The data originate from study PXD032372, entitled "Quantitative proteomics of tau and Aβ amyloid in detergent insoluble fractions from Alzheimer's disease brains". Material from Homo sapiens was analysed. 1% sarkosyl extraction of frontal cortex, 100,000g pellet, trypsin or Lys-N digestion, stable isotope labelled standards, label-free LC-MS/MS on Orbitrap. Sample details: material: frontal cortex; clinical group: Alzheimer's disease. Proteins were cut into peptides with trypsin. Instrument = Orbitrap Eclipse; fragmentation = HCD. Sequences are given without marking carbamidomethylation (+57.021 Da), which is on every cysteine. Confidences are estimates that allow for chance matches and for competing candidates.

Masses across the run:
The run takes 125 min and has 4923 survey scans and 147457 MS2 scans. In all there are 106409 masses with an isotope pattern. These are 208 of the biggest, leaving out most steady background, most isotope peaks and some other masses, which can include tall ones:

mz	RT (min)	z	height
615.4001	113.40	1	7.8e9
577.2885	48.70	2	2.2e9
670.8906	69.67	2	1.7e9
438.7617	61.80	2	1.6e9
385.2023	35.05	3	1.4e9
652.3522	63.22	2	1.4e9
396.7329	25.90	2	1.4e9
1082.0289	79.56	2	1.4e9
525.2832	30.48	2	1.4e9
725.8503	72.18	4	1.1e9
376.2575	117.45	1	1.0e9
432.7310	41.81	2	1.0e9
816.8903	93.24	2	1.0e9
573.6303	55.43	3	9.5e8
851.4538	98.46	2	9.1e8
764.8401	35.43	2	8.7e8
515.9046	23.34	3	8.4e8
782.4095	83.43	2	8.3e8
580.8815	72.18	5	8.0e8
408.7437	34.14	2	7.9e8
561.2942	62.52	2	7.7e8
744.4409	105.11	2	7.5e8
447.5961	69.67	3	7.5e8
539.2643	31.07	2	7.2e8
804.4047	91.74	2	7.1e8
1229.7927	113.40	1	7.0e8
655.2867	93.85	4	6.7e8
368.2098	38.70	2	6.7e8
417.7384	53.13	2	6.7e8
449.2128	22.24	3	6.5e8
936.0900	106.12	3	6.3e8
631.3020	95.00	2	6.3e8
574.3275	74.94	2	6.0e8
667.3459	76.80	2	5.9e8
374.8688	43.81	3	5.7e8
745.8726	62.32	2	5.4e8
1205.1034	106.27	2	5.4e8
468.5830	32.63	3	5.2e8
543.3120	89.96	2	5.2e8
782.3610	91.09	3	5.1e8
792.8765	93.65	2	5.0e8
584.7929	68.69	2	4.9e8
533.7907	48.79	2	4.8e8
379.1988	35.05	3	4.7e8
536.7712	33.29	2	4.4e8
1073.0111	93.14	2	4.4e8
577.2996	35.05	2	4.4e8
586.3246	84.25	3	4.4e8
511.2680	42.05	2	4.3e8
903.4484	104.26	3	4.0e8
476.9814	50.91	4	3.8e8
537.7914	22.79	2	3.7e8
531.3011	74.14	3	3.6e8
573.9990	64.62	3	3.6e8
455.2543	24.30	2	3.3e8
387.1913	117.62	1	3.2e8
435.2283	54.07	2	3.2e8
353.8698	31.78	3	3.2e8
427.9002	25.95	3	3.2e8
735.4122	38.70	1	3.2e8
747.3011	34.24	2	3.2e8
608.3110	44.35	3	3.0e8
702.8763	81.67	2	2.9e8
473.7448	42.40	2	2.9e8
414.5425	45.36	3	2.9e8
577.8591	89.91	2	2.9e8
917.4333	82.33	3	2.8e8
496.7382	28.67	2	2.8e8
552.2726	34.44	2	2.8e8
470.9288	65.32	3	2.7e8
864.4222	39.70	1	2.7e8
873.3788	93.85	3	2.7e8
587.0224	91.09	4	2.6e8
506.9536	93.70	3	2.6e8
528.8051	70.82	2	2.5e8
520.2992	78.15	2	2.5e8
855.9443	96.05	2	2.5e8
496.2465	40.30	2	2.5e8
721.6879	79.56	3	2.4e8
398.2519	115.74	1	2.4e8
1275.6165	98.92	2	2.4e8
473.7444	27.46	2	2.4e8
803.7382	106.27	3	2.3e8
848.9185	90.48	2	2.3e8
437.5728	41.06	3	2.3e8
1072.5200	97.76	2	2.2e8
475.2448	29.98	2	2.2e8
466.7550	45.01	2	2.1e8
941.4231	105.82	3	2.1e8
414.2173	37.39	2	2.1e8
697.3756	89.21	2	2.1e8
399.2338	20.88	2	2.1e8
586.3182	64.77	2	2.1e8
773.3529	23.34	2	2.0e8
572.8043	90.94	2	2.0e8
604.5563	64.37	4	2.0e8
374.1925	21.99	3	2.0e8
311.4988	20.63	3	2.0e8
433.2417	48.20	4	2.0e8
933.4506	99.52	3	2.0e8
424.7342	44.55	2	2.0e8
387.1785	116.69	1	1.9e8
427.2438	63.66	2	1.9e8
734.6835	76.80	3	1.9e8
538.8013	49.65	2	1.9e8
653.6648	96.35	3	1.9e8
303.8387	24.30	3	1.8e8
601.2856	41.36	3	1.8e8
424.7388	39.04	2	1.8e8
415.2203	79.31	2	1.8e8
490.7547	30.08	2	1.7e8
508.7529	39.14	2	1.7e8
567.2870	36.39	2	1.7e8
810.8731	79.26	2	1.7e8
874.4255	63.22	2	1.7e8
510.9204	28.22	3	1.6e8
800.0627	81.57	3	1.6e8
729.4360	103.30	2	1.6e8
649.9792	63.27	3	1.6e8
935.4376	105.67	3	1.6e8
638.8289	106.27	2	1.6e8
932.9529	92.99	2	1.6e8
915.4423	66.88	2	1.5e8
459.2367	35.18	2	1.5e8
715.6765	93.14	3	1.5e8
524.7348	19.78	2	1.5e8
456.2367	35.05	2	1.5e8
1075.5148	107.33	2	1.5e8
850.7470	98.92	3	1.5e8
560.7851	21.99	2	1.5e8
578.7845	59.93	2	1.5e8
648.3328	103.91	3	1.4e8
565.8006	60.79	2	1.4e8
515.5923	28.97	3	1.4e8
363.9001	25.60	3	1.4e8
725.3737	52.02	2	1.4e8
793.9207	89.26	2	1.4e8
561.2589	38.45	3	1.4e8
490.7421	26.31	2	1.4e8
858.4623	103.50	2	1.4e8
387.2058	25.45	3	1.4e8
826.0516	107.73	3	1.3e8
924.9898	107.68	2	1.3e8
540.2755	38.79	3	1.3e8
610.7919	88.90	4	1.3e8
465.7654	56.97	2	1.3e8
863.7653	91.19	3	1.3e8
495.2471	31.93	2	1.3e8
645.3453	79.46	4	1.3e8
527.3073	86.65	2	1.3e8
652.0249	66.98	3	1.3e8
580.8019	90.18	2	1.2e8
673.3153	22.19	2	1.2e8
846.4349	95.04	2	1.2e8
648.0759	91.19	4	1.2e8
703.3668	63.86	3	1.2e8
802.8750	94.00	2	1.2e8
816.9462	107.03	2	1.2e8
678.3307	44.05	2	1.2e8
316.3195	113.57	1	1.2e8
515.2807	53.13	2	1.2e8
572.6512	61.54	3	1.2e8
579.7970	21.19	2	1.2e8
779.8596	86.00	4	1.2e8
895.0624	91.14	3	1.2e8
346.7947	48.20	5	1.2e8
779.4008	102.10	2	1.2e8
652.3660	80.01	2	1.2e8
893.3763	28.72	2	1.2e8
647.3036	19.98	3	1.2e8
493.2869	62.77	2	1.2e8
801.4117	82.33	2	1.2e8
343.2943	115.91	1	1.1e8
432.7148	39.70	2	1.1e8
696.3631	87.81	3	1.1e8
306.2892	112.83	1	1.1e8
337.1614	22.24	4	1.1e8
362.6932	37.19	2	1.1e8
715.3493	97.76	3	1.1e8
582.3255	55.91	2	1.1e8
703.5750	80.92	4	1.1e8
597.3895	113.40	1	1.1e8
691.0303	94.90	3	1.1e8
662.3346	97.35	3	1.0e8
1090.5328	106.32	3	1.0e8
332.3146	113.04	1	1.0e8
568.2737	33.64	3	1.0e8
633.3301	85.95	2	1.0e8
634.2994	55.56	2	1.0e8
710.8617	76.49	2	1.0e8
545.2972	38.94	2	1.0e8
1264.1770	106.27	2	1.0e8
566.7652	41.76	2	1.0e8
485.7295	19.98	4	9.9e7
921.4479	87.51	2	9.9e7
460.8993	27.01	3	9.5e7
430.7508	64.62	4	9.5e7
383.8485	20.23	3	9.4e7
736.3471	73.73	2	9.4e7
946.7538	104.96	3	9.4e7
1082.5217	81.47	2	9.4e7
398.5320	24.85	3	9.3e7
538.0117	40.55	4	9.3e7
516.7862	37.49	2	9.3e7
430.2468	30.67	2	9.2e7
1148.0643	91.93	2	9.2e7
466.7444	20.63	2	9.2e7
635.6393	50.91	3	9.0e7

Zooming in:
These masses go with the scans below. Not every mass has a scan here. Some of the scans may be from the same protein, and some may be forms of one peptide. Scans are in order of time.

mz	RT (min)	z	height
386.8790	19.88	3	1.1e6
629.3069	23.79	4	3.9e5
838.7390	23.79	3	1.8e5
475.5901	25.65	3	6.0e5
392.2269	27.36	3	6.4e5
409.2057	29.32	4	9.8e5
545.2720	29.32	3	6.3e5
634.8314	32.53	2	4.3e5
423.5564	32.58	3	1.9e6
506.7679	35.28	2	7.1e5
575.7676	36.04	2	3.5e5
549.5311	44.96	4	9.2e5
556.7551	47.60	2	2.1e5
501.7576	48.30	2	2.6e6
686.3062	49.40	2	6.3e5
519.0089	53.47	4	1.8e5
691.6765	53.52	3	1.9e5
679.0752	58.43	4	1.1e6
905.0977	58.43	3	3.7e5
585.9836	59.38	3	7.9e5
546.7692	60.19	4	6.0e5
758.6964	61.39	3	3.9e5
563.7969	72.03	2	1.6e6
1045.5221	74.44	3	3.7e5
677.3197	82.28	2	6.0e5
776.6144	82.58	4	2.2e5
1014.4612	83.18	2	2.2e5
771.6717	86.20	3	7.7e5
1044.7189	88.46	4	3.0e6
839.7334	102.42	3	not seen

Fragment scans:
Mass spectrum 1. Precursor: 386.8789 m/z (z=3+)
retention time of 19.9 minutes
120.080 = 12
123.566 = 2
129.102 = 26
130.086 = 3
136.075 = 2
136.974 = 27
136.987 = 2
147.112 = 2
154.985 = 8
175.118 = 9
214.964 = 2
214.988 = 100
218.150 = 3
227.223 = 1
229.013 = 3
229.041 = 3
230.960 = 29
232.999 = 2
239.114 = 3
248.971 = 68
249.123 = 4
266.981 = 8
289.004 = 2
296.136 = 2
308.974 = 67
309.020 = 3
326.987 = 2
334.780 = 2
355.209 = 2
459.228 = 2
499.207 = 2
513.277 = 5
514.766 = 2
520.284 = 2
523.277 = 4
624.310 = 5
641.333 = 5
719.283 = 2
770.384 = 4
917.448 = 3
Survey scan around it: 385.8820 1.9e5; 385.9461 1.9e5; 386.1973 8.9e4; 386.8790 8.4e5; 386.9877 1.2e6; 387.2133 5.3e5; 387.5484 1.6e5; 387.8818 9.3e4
Peptide call: LKFEQGTHAK - fairly confident
Fragment annotation:
129.102  y1-H2O
120.080  immonium F
641.333  y6
624.310  y6-NH3
513.277  y5
523.277  y9²⁺
770.384  y7
218.150  y2
917.448  y8
130.086  y1-NH3
355.209  y3
459.228  y8²⁺
514.766  y9-NH3²⁺
147.112  y1

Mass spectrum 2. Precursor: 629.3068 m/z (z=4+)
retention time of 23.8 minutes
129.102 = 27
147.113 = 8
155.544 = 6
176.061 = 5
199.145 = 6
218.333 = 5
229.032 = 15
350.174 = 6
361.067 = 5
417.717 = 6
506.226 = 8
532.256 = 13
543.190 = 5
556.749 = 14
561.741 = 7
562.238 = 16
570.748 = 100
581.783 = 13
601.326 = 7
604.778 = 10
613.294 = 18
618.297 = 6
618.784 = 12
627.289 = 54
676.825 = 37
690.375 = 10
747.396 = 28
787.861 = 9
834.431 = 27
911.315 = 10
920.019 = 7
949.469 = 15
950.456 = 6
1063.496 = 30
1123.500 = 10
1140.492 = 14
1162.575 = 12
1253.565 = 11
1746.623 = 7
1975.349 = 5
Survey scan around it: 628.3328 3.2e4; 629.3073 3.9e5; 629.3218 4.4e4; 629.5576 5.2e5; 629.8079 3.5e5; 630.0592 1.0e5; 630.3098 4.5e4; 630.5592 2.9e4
Peptide call: TKDEHAQSNEIVVNDSGSDNVKK - fairly confident
Fragment annotation:
570.748  b10²⁺
627.289  b11²⁺
676.825  b12²⁺
1063.496  y10
747.396  y7
834.431  y8
129.102  y1-H2O
562.238  b10-NH3²⁺
949.469  y9
1140.492  b10
581.783  y11²⁺
532.256  y10²⁺
1162.575  y11
618.784  b11-NH3²⁺
1253.565  b11
690.375  y6
147.113  y1
506.226  b9²⁺
561.741  b10-H2O²⁺
417.717  y8²⁺
199.145  internal-VV

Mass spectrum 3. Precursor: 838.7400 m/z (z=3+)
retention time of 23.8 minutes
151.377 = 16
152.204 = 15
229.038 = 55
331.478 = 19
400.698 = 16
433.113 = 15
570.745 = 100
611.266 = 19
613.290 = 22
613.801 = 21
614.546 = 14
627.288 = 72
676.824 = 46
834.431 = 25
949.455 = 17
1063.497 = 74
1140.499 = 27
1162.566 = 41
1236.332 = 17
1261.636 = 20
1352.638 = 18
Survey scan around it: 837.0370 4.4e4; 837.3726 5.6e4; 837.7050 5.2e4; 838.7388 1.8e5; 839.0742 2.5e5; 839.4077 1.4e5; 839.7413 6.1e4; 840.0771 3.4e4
The same neutral mass as scan 2, at another charge and at about the same time. Recurring here: that scan's b10, b10²⁺, b11²⁺, b12²⁺, y8, y9, y10 and y11.
Peptide call: TKDEHAQSNEIVVNDSGSDNVKK - fairly confident
Fragment annotation:
570.745  b10²⁺
1063.497  y10
627.288  b11²⁺
676.824  b12²⁺
1162.566  y11
1140.499  b10
834.431  y8
1261.636  y12
1352.638  b12
949.455  y9

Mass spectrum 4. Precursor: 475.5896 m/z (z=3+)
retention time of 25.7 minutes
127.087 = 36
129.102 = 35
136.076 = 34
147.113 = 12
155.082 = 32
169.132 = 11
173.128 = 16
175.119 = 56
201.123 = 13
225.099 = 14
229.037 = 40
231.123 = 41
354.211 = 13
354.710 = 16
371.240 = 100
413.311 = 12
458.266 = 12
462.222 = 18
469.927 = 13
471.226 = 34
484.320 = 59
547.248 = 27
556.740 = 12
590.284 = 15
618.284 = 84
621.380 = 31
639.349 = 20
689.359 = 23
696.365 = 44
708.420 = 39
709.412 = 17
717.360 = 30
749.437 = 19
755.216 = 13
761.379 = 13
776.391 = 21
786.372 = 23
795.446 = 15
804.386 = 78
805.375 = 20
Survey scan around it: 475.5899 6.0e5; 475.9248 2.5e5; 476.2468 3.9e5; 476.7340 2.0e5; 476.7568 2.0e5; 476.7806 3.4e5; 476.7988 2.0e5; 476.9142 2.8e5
Peptide call: RSESSAVSHIPVR - confident
Fragment annotation:
371.240  y3
618.284  b6
804.386  b8
484.320  y4
175.119  y1
708.420  y6
471.226  b9²⁺
621.380  y5
717.360  b7
547.248  b5
689.359  a7
786.372  b8-H2O
776.391  a8
462.222  b9-H2O²⁺
354.710  y6²⁺
225.099  internal-SH
354.211  y3-NH3

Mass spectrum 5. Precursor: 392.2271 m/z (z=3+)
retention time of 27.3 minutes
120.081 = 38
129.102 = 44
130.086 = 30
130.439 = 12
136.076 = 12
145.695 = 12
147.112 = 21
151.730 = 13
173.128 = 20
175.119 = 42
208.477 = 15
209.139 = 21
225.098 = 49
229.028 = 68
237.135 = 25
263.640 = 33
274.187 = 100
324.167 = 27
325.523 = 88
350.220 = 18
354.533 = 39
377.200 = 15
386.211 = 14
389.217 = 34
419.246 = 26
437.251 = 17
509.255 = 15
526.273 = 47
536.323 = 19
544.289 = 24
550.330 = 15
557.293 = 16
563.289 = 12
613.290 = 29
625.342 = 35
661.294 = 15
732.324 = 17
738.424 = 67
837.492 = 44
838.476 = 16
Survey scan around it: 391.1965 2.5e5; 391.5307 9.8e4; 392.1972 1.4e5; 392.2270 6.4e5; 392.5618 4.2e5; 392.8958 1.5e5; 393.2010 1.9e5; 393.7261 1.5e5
Peptide call: LSHVLVHDVR - confident
Fragment annotation:
274.187  y2
325.523  y8³⁺
738.424  y6
225.098  internal-SH
526.273  y4
837.492  y7
175.119  y1
354.533  y9³⁺
625.342  y5
389.217  y3
263.640  y4²⁺
324.167  internal-SHV
419.246  y7²⁺
237.135  internal-HV
209.139  internal-HV-CO
173.128  a2
350.220  internal-HVL
437.251  b4
550.330  b5

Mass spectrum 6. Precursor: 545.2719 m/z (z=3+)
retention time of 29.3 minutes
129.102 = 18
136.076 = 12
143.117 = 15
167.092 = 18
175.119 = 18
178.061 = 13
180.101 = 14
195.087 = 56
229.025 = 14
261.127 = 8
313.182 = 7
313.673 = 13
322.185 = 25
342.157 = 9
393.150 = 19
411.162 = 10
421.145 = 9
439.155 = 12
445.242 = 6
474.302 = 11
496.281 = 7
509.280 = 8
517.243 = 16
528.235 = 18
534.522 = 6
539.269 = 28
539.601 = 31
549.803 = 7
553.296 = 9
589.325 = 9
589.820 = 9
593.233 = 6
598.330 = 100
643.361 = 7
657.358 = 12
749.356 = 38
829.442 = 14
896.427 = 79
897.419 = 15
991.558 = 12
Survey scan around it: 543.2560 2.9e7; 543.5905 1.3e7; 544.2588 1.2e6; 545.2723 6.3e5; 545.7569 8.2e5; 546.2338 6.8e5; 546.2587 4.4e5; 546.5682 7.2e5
Peptide call: EGDHPGGLLDQPSRR - fairly confident
Fragment annotation:
598.330  y11²⁺
539.601  precursor-NH3³⁺
539.269  precursor-H2O³⁺
322.185  y5²⁺
175.119  y1
313.673  y5-NH3²⁺
439.155  b4
411.162  a4
553.296  internal-PGGLLD
589.820  y11-NH3²⁺
589.325  y11-H2O²⁺
421.145  b4-H2O
313.182  y5-H2O²⁺
643.361  y5
549.803  y10²⁺
593.233  b6
Further peaks fit a co-eluting peptide: GHFCDVTVR (2+, m/z 545.76): b2 195.087, b3 342.157, y4 474.302, y6 749.356, y7 896.427

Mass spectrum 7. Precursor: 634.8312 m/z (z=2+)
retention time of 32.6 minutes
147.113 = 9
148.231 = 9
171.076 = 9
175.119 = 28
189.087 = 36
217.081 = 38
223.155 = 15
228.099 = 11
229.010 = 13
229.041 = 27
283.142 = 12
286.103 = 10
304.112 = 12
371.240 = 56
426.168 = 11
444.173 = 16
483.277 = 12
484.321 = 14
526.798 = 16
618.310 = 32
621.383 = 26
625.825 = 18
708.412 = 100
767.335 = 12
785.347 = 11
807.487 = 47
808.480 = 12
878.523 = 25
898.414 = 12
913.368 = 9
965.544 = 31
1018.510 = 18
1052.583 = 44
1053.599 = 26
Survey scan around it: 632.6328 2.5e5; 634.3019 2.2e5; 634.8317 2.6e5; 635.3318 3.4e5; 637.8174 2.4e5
Compared with scan 4, the neutral mass is about 156.10 Da lighter. The peaks in common include scan 4's y1, y3, y4, y5 and y6.
Peptide call: SESSAVSHIPVR - confident
Fragment annotation:
708.412  y6
371.240  y3
807.487  y7
1052.583  y10
217.081  b2
189.087  a2
965.544  y9
175.119  y1
621.383  y5
878.523  y8
625.825  precursor-H2O²⁺
526.798  y10²⁺
444.173  b5-H2O
484.321  y4
767.335  b8-H2O
898.414  b9
483.277  y9²⁺
304.112  b3
785.347  b8
286.103  b3-H2O

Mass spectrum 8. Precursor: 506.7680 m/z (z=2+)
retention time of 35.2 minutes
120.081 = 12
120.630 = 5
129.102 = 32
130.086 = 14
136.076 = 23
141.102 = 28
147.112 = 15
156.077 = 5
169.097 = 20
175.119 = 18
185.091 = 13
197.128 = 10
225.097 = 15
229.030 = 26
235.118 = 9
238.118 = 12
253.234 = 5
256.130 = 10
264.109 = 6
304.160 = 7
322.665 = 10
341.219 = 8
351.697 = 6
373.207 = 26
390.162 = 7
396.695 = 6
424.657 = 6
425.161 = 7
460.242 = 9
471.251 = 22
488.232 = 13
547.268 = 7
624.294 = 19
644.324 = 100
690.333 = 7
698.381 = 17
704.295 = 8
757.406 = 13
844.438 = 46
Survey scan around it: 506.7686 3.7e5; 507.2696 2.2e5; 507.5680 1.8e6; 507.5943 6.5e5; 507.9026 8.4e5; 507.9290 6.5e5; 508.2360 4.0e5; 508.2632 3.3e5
Peptide call: APSLPSSPEK - confident
Fragment annotation:
644.324  y6
844.438  y8
129.102  y1-H2O
141.102  a2
373.207  y3
471.251  y9²⁺
169.097  b2
147.112  y1
130.086  y1-NH3
757.406  y7
185.091  internal-PS
238.118  b3-H2O
322.665  y6²⁺
256.130  b3
460.242  y4
547.268  y5

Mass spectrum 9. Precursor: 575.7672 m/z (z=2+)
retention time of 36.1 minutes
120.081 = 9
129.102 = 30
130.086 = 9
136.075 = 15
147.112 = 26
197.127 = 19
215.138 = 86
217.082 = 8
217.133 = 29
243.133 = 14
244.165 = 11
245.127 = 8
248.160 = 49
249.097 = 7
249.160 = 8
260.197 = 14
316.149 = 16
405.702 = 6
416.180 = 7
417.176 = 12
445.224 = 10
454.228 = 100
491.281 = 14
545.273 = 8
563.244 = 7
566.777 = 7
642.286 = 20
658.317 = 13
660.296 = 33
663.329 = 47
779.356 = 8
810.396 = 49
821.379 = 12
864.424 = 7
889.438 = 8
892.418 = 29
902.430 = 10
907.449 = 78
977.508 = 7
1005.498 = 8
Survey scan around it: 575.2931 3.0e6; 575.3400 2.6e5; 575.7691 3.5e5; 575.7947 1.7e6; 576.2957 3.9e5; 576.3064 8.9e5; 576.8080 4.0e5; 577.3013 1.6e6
Peptide call: [Gln->pyro-Glu]-QHGPDGQGFPK - fairly confident
Fragment annotation:
129.102  y1-H2O
147.112  y1
244.165  y2
902.430  y9
130.086  y1-NH3
120.081  immonium F
249.097  b2
Further peaks fit a co-eluting peptide: ELPFGDKDTK (2+, m/z 575.29): b2 243.133, y2 248.160, y4 491.281, y6 663.329, y7 810.396, y8 907.449

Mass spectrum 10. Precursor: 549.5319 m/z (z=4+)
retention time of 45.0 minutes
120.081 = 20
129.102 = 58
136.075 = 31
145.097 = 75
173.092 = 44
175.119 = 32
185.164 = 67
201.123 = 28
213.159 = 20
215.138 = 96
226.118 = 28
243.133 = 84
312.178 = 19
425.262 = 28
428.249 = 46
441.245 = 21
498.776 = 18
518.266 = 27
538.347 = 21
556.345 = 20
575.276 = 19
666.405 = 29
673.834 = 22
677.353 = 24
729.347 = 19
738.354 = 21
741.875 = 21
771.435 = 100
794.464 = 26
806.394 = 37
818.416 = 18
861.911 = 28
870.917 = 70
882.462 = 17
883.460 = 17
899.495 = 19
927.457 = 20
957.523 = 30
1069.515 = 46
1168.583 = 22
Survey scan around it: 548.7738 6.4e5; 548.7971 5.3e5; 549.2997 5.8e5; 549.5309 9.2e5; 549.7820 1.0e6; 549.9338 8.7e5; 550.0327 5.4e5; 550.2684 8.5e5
Peptide call: LEVIEEEGKVGPDEDKPPSK - confident
Fragment annotation:
215.138  a2
243.133  b2
870.917  y16²⁺
129.102  y1-H2O
428.249  y4
1069.515  y10
806.394  y15²⁺
861.911  y16-H2O²⁺
677.353  y13²⁺
1168.583  y11
741.875  y14²⁺
927.457  y17²⁺
556.345  y5

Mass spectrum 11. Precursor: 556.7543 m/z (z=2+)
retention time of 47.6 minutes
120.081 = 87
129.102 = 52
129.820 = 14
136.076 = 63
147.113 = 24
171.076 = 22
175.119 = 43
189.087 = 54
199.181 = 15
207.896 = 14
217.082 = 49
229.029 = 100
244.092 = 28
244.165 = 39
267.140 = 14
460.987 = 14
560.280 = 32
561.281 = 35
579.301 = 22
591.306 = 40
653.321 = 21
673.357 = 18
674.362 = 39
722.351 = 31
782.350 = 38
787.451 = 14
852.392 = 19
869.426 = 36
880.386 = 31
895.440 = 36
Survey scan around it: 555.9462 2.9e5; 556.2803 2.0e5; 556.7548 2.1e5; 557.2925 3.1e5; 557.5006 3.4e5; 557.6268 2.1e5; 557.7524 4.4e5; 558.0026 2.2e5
Peptide call: NEFMSVTER - confident
Fragment annotation:
120.081  immonium F
175.119  y1
591.306  y5
869.426  y7
722.351  y6
244.092  b2
852.392  y7-NH3

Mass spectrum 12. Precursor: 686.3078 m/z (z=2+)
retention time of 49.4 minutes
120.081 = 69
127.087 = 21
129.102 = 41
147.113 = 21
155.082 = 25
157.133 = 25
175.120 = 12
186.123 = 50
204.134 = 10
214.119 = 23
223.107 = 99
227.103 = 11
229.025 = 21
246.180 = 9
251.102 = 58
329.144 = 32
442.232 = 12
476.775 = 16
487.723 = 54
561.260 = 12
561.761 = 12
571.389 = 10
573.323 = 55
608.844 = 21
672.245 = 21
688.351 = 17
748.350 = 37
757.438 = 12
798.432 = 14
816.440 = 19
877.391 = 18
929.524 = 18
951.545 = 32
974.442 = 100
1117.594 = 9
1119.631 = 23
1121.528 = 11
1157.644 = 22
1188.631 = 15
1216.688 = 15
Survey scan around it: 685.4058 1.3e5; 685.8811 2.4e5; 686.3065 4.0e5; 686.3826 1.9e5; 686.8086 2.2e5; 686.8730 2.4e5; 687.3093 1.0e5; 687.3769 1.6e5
Peptide call: SYFPESQN[Deamidated]DVGK - leaning; or SYFPESQ[Deamidated]NDVGK - doubtful
Fragment annotation (top candidate):
974.442  y9
223.107  a2
120.081  immonium F
251.102  b2
487.723  y9²⁺
186.123  y2-H2O
129.102  y1-H2O
748.350  y7
672.245  internal-PESQN[Deamidated]D
147.113  y1
877.391  y8
561.761  y10²⁺ isotope
561.260  y10²⁺
227.103  internal-PE
204.134  y2

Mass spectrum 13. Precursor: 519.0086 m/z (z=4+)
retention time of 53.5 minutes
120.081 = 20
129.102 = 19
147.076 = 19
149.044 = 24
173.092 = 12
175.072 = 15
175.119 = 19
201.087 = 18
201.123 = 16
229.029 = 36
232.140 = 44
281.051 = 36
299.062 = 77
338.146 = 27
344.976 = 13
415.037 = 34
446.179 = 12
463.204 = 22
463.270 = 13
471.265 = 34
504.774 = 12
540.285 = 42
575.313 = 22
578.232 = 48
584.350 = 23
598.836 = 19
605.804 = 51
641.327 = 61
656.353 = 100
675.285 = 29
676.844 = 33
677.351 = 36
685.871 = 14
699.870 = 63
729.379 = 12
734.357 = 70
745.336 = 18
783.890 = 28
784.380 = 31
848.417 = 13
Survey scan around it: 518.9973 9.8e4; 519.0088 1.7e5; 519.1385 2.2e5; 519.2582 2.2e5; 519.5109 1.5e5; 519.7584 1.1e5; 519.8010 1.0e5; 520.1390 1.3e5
Peptide call: RVTGGLLDRLDDSPDQCR - fairly confident
Fragment annotation:
656.353  b12²⁺
699.870  b13²⁺
578.232  y4
471.265  b5
675.285  y5
338.146  y5²⁺
584.350  b6
463.204  y3
598.836  b11²⁺
175.119  y1
745.336  y12²⁺
446.179  y3-NH3

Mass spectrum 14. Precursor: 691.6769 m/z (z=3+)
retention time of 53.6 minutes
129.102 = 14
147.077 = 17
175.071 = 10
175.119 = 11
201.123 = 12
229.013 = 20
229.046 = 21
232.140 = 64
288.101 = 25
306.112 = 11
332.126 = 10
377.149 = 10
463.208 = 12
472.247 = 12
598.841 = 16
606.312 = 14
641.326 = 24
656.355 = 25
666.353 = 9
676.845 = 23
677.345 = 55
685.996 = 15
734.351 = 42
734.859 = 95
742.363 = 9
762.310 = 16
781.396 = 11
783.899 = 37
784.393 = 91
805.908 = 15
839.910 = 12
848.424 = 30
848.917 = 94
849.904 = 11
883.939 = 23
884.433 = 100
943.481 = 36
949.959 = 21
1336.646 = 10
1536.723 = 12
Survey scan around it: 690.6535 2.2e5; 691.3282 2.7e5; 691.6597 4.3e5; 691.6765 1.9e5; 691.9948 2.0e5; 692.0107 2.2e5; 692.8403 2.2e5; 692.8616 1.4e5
Same neutral mass as scan 13, in a different charge state and at about the same time. Shared peaks include scan 13's b11²⁺, b12²⁺, y1 and y3.
Peptide call: RVTGGLLDRLDDSPDQCR - tentative
Fragment annotation:
656.355  b12²⁺
949.959  b17²⁺
598.841  b11²⁺
805.908  b15²⁺
685.996  precursor-NH3³⁺
463.208  y3
175.119  y1
849.904  y15-H2O²⁺

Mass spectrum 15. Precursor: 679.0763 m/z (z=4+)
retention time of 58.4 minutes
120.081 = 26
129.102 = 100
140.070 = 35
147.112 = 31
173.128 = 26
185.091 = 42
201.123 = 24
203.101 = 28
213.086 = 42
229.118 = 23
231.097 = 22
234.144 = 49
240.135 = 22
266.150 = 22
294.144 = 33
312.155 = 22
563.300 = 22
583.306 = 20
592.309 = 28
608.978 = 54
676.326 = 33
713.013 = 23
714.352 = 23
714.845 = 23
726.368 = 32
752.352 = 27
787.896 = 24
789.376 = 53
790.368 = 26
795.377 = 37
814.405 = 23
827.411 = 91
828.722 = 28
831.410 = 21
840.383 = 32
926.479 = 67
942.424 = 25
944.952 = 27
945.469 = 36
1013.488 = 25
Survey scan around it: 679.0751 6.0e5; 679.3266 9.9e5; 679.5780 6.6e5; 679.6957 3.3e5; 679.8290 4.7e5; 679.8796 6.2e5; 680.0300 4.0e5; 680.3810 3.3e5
Peptide call: ETVETQHFNSIEDEKVTYSEISK - confident
Fragment annotation:
129.102  y1-H2O
827.411  y7
926.479  y8
234.144  y2
213.086  b2-H2O
795.377  y20³⁺
726.368  y6
147.112  y1
592.309  y10²⁺
203.101  a2
944.952  y16²⁺
120.081  immonium F
173.128  internal-TV-CO
1013.488  y17²⁺
201.123  internal-TV
229.118  internal-VE
714.352  y12²⁺
814.405  y14²⁺
563.300  y5
312.155  b3-H2O
231.097  b2
583.306  y10-H2O²⁺

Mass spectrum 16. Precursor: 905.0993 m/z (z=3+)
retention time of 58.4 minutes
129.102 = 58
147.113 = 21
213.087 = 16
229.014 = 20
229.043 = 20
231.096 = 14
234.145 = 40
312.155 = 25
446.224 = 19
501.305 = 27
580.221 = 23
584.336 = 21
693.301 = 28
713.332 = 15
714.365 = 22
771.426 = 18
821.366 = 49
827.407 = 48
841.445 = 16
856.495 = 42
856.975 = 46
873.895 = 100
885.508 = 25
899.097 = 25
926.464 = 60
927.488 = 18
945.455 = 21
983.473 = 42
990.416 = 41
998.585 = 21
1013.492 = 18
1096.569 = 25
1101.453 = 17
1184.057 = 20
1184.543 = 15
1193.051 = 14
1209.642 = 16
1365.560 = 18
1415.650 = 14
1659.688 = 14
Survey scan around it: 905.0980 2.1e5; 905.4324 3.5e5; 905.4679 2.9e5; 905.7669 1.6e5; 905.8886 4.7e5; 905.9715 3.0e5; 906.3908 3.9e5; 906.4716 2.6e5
The same neutral mass as scan 15, in a different charge state and at about the same time. Recurring here: that scan's b2, y1, y2, y7 and y17²⁺.
Peptide call: ETVETQHFNSIEDEKVTYSEISK - fairly confident
Fragment annotation:
129.102  y1-H2O
821.366  b14-H2O²⁺
827.407  y7
234.145  y2
312.155  b3-H2O
899.097  precursor-H2O³⁺
147.113  y1
1184.057  b20²⁺
1013.492  y17²⁺
213.087  b2-H2O
1415.650  b12
231.096  b2
1659.688  b14

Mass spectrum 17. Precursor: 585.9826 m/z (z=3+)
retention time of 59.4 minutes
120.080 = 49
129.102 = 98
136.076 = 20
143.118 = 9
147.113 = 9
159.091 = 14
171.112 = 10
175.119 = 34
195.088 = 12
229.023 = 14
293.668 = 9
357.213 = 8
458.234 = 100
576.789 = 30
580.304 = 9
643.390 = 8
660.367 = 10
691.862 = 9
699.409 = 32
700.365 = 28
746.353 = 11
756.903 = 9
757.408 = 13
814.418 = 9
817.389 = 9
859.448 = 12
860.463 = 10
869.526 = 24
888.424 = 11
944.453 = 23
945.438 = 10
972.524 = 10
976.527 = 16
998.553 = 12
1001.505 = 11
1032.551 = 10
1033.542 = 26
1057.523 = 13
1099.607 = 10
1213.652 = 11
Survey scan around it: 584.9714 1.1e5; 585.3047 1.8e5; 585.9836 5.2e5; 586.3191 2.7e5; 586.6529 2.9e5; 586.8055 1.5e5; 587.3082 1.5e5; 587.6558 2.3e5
Peptide call: KDIWNTEGILKPADR - confident
Fragment annotation:
458.234  y4
175.119  y1
699.409  y6
700.365  y12²⁺
869.526  y8
944.453  b8
159.091  immonium W
757.408  y13²⁺ isotope
1057.523  b9
998.553  y9
1213.652  y11
1099.607  y10
171.112  internal-GI
814.418  y14²⁺
691.862  y12-NH3²⁺
293.668  y5²⁺
580.304  precursor-NH3³⁺
756.903  y13²⁺
143.118  internal-GI-CO
357.213  b3

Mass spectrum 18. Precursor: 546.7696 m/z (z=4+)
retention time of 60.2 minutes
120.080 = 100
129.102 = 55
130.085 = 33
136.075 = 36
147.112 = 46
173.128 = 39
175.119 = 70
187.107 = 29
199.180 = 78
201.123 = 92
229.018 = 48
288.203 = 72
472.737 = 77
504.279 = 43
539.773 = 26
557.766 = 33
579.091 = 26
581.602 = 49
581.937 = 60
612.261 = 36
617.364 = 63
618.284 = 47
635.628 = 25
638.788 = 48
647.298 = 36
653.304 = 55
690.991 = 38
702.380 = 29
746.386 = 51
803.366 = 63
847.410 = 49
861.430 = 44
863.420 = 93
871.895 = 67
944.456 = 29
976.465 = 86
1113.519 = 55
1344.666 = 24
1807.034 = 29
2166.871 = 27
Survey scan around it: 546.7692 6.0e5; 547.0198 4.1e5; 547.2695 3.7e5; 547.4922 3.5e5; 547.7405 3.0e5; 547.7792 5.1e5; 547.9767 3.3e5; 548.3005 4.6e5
Peptide call: LLSQHSIEYHDDELSELR - confident
Fragment annotation:
201.123  internal-LS
976.465  y8
199.180  a2
288.203  y2
175.119  y1
871.895  y14²⁺
617.364  y5
803.366  y13²⁺
581.937  y14³⁺ isotope
653.304  y16³⁺
1113.519  y9
581.602  y14³⁺
638.788  y10²⁺
861.430  y7
504.279  y4
173.128  internal-LS-CO
690.991  y17³⁺
136.075  immonium Y

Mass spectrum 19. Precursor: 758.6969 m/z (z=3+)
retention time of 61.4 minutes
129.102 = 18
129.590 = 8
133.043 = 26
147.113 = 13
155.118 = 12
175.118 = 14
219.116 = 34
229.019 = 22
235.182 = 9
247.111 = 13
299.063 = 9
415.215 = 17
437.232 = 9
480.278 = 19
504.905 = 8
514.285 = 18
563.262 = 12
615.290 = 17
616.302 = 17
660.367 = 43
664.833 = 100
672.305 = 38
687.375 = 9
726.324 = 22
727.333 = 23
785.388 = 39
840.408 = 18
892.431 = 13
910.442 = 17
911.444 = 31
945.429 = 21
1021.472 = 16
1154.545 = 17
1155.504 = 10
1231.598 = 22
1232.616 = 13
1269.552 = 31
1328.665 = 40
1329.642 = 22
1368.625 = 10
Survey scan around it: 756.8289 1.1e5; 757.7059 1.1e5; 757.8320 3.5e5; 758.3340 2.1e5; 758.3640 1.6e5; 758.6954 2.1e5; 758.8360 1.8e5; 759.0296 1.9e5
Peptide call: HQSYVGLCPPLEETETSPTK isolated at M+1 - fairly confident
Fragment annotation:
664.833  y12²⁺
1328.665  y12
785.388  b7
672.305  b6
133.043  immonium C(cam)
1231.598  y11
945.429  b8
129.102  y1-H2O
415.215  y4-NH3
616.302  y11²⁺
615.290  b5
1021.472  y9
147.113  y1
892.431  y8

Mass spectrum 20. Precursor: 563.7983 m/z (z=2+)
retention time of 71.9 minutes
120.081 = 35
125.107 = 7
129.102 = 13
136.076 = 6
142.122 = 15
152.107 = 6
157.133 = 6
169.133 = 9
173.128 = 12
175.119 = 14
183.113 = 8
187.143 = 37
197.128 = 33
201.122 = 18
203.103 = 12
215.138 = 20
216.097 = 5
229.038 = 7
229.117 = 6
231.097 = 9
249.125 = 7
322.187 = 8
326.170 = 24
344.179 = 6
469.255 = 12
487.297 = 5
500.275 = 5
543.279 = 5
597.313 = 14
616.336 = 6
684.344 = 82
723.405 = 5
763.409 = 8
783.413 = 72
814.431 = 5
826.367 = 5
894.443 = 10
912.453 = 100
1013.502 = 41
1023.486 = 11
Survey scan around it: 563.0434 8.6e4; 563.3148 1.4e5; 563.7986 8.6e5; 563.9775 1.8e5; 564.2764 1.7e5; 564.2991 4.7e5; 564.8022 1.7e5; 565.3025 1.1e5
Peptide call: LTEVSQFFR - confident
Fragment annotation:
912.453  y7
684.344  y5
783.413  y6
1013.502  y8
187.143  a2
120.081  immonium F
197.128  b2-H2O
326.170  b3-H2O
215.138  b2
201.122  internal-EV-CO
175.119  y1
597.313  y4
469.255  y3
203.103  internal-TE-CO
894.443  y7-H2O
231.097  internal-TE
322.187  y2
344.179  b3
229.117  internal-EV
216.097  internal-SQ

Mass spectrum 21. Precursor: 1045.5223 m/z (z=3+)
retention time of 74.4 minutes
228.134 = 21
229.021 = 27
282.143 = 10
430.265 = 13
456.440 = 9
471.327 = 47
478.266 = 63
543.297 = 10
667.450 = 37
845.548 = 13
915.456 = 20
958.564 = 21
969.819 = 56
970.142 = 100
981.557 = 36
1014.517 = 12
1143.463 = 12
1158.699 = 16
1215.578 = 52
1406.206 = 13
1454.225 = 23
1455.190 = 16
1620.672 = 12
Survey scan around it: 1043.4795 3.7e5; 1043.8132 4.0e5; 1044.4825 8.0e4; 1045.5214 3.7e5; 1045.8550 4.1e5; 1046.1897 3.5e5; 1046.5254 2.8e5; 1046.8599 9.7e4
Peptide call: VQPPSPVPPGADVSDSSDDESIYQPVPVKK - tentative
Fragment annotation:
478.266  internal-PPSPV
969.819  y28³⁺
1215.578  y23²⁺
471.327  y4
667.450  y6
1454.225  y28²⁺
228.134  b2
958.564  y8
1158.699  y10
282.143  internal-PPS

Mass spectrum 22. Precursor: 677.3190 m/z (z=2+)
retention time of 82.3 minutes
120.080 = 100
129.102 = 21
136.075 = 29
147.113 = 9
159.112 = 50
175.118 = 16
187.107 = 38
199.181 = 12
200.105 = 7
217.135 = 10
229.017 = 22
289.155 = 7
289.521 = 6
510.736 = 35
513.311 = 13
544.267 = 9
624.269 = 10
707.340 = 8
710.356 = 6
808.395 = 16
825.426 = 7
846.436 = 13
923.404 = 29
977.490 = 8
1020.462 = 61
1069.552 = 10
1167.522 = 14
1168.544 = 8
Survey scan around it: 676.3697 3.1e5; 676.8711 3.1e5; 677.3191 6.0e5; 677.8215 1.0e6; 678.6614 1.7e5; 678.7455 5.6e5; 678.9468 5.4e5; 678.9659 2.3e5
Peptide call: SVFPDTYFSYK - confident
Fragment annotation:
120.080  immonium F
1020.462  y8
159.112  a2
187.107  b2
510.736  y8²⁺
136.075  immonium Y
923.404  y7
129.102  y1-H2O
808.395  y6
1167.522  y9
624.269  internal-PDTYF
147.113  y1
544.267  y4
707.340  y5

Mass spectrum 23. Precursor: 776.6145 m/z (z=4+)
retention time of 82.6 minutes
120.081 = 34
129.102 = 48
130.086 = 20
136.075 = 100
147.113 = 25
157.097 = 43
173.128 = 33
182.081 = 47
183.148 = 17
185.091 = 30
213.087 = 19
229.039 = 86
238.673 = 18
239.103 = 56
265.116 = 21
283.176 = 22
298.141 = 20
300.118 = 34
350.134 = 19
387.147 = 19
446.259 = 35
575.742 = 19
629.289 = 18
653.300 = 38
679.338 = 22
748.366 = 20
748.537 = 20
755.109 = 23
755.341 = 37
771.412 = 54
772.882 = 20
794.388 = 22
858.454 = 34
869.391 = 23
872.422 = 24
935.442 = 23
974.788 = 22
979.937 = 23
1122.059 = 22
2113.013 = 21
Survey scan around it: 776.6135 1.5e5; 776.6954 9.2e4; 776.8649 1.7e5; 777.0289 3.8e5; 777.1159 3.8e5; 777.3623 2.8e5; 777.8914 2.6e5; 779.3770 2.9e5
Peptide call: SPDSLEFSPGKESPSSDVFDHSPIDGLEK - fairly confident
Fragment annotation:
771.412  y7
129.102  y1-H2O
157.097  a2
446.259  y4
300.118  b3
858.454  y8
120.081  immonium F
185.091  b2
147.113  y1
979.937  y18²⁺
935.442  y26³⁺
283.176  internal-PGK
130.086  y1-NH3
387.147  b4

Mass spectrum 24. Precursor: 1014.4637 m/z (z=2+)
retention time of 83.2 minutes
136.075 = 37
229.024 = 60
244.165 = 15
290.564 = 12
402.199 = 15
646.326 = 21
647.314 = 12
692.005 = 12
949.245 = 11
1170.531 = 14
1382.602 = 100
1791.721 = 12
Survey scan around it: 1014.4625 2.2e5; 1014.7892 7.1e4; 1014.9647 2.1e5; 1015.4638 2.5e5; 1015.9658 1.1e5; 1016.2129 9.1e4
Peptide call: MLSSNIPDGFCEQSAFPK - tentative
Fragment annotation:
1382.602  y12
646.326  b6
402.199  internal-LSSN
244.165  y2
1170.531  y10

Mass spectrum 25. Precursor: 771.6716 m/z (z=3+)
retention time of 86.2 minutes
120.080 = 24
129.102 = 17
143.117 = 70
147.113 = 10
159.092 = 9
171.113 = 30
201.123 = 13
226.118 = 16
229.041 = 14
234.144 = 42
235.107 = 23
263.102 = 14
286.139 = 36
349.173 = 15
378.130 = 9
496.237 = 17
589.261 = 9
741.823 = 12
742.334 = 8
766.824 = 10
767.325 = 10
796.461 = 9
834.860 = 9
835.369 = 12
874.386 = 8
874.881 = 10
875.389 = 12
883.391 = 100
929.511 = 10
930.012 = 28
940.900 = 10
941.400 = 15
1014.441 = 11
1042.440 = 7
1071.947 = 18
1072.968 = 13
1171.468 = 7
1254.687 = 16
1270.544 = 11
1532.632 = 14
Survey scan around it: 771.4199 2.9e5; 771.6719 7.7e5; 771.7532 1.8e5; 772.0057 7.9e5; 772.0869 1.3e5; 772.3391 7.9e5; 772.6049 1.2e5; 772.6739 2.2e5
Peptide call: GLDFDPWSNNRGDDEVFDSK - confident
Fragment annotation:
883.391  y15²⁺
143.117  a2
234.144  y2
286.139  b3
171.113  b2
120.080  immonium F
235.107  internal-DF-CO
1071.947  y18²⁺
129.102  y1-H2O
496.237  y4
941.400  y16²⁺ isotope
349.173  y3
263.102  internal-DF
835.369  y14²⁺ isotope
875.389  y15-NH3²⁺ isotope
741.823  y13²⁺
1014.441  y17²⁺
874.881  y15-NH3²⁺
940.900  y16²⁺
147.113  y1
834.860  y14²⁺
378.130  internal-DFD
159.092  immonium W
874.386  y15-H2O²⁺

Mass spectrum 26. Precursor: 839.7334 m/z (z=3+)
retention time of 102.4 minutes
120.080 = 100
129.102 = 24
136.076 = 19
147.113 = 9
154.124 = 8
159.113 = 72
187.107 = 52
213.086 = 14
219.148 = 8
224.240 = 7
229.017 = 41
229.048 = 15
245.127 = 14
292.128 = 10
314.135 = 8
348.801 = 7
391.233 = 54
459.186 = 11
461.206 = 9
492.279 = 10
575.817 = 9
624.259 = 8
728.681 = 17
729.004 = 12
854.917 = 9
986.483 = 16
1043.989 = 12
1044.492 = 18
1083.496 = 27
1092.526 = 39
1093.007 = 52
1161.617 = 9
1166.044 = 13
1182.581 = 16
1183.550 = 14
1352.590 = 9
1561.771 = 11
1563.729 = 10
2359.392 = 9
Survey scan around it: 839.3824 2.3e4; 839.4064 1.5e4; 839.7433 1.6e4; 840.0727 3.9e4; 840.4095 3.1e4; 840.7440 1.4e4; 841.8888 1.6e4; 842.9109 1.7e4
Relative to scan 22, this peptide measures about 1163.55 Da heavier. Recurring here: that scan's b2 and y1. Shifted by that mass, divided by the ion's charge: scan 22's y8²⁺ to 1092.526 (y18²⁺ here).
Peptide call: SVFPDTYFSYKVDEEFATPFK - fairly confident
Fragment annotation:
120.080  immonium F
159.113  a2
391.233  y3
187.107  b2
1092.526  y18²⁺
1083.496  y9
129.102  y1-H2O
136.076  immonium Y
1044.492  y17²⁺ isotope
728.681  y18³⁺
1182.581  y10
986.483  y16²⁺
245.127  internal-FP
213.086  internal-PD
1166.044  y19²⁺
1043.989  y17²⁺
492.279  y4
461.206  internal-FPDT
147.113  y1
314.135  internal-PDT

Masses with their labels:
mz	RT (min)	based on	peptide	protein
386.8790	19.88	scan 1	LKFEQGTHAK	ANK3
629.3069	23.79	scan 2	TKDEHAQSNEIVVNDSGSDNVKK	ANK3
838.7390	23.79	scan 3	TKDEHAQSNEIVVNDSGSDNVKK	ANK3
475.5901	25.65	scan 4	RSESSAVSHIPVR	ANK3
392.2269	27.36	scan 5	LSHVLVHDVR	ANK3
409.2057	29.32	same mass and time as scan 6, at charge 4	EGDHPGGLLDQPSRR	ANK3
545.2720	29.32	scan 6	EGDHPGGLLDQPSRR	ANK3
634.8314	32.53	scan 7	SESSAVSHIPVR	ANK3
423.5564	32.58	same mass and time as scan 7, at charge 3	SESSAVSHIPVR	ANK3
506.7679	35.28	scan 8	APSLPSSPEK	ANK3
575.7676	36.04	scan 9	[Gln->pyro-Glu]-QHGPDGQGFPK	ANK3
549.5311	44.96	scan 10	LEVIEEEGKVGPDEDKPPSK	ANK3
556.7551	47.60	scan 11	NEFMSVTER	ANK3
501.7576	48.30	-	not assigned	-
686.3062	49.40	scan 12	SYFPESQN[Deamidated]DVGK (site uncertain)	ANK3
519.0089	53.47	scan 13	RVTGGLLDRLDDSPDQCR	ANK3
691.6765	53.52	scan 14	RVTGGLLDRLDDSPDQCR (uncertain)	ANK3, if the peptide is right
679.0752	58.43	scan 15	ETVETQHFNSIEDEKVTYSEISK	ANK3
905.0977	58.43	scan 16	ETVETQHFNSIEDEKVTYSEISK	ANK3
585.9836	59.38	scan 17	KDIWNTEGILKPADR	ANK3
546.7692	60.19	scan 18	LLSQHSIEYHDDELSELR	ANK3
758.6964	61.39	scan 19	HQSYVGLCPPLEETETSPTK isolated at M+1	ANK3
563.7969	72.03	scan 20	LTEVSQFFR	ANK3
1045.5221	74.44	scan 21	VQPPSPVPPGADVSDSSDDESIYQPVPVKK (uncertain)	ANK3, if the peptide is right
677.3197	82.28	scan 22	SVFPDTYFSYK	ANK3
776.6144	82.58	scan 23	SPDSLEFSPGKESPSSDVFDHSPIDGLEK	ANK3
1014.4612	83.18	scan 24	MLSSNIPDGFCEQSAFPK (uncertain)	ANK3, if the peptide is right
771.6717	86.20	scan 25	GLDFDPWSNNRGDDEVFDSK	ANK3
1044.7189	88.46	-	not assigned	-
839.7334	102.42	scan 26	SVFPDTYFSYKVDEEFATPFK	ANK3

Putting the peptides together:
- Scans 1, 2, 3, 4, 5, 6, 7, 8, 9, 10, 11, 12, 13, 15, 16, 17, 18, 19, 20, 22, 23, 25 and 26: 21 peptides of Ankyrin-3 (ANK3, Q12955). These scans cover residues 2440-2457, 2588-2596, 2651-2661, 2666-2675, 2720-2729, 2789-2811, 2870-2879, 2895-2903, 2937-2963, 3002-3024, 3028-3076, 3443-3457, 3464-3483, 3513-3533, 3539-3558, 4217-4234 and 4265-4276 of its 4377 residues. Scans 14, 21 and 24 may belong here too.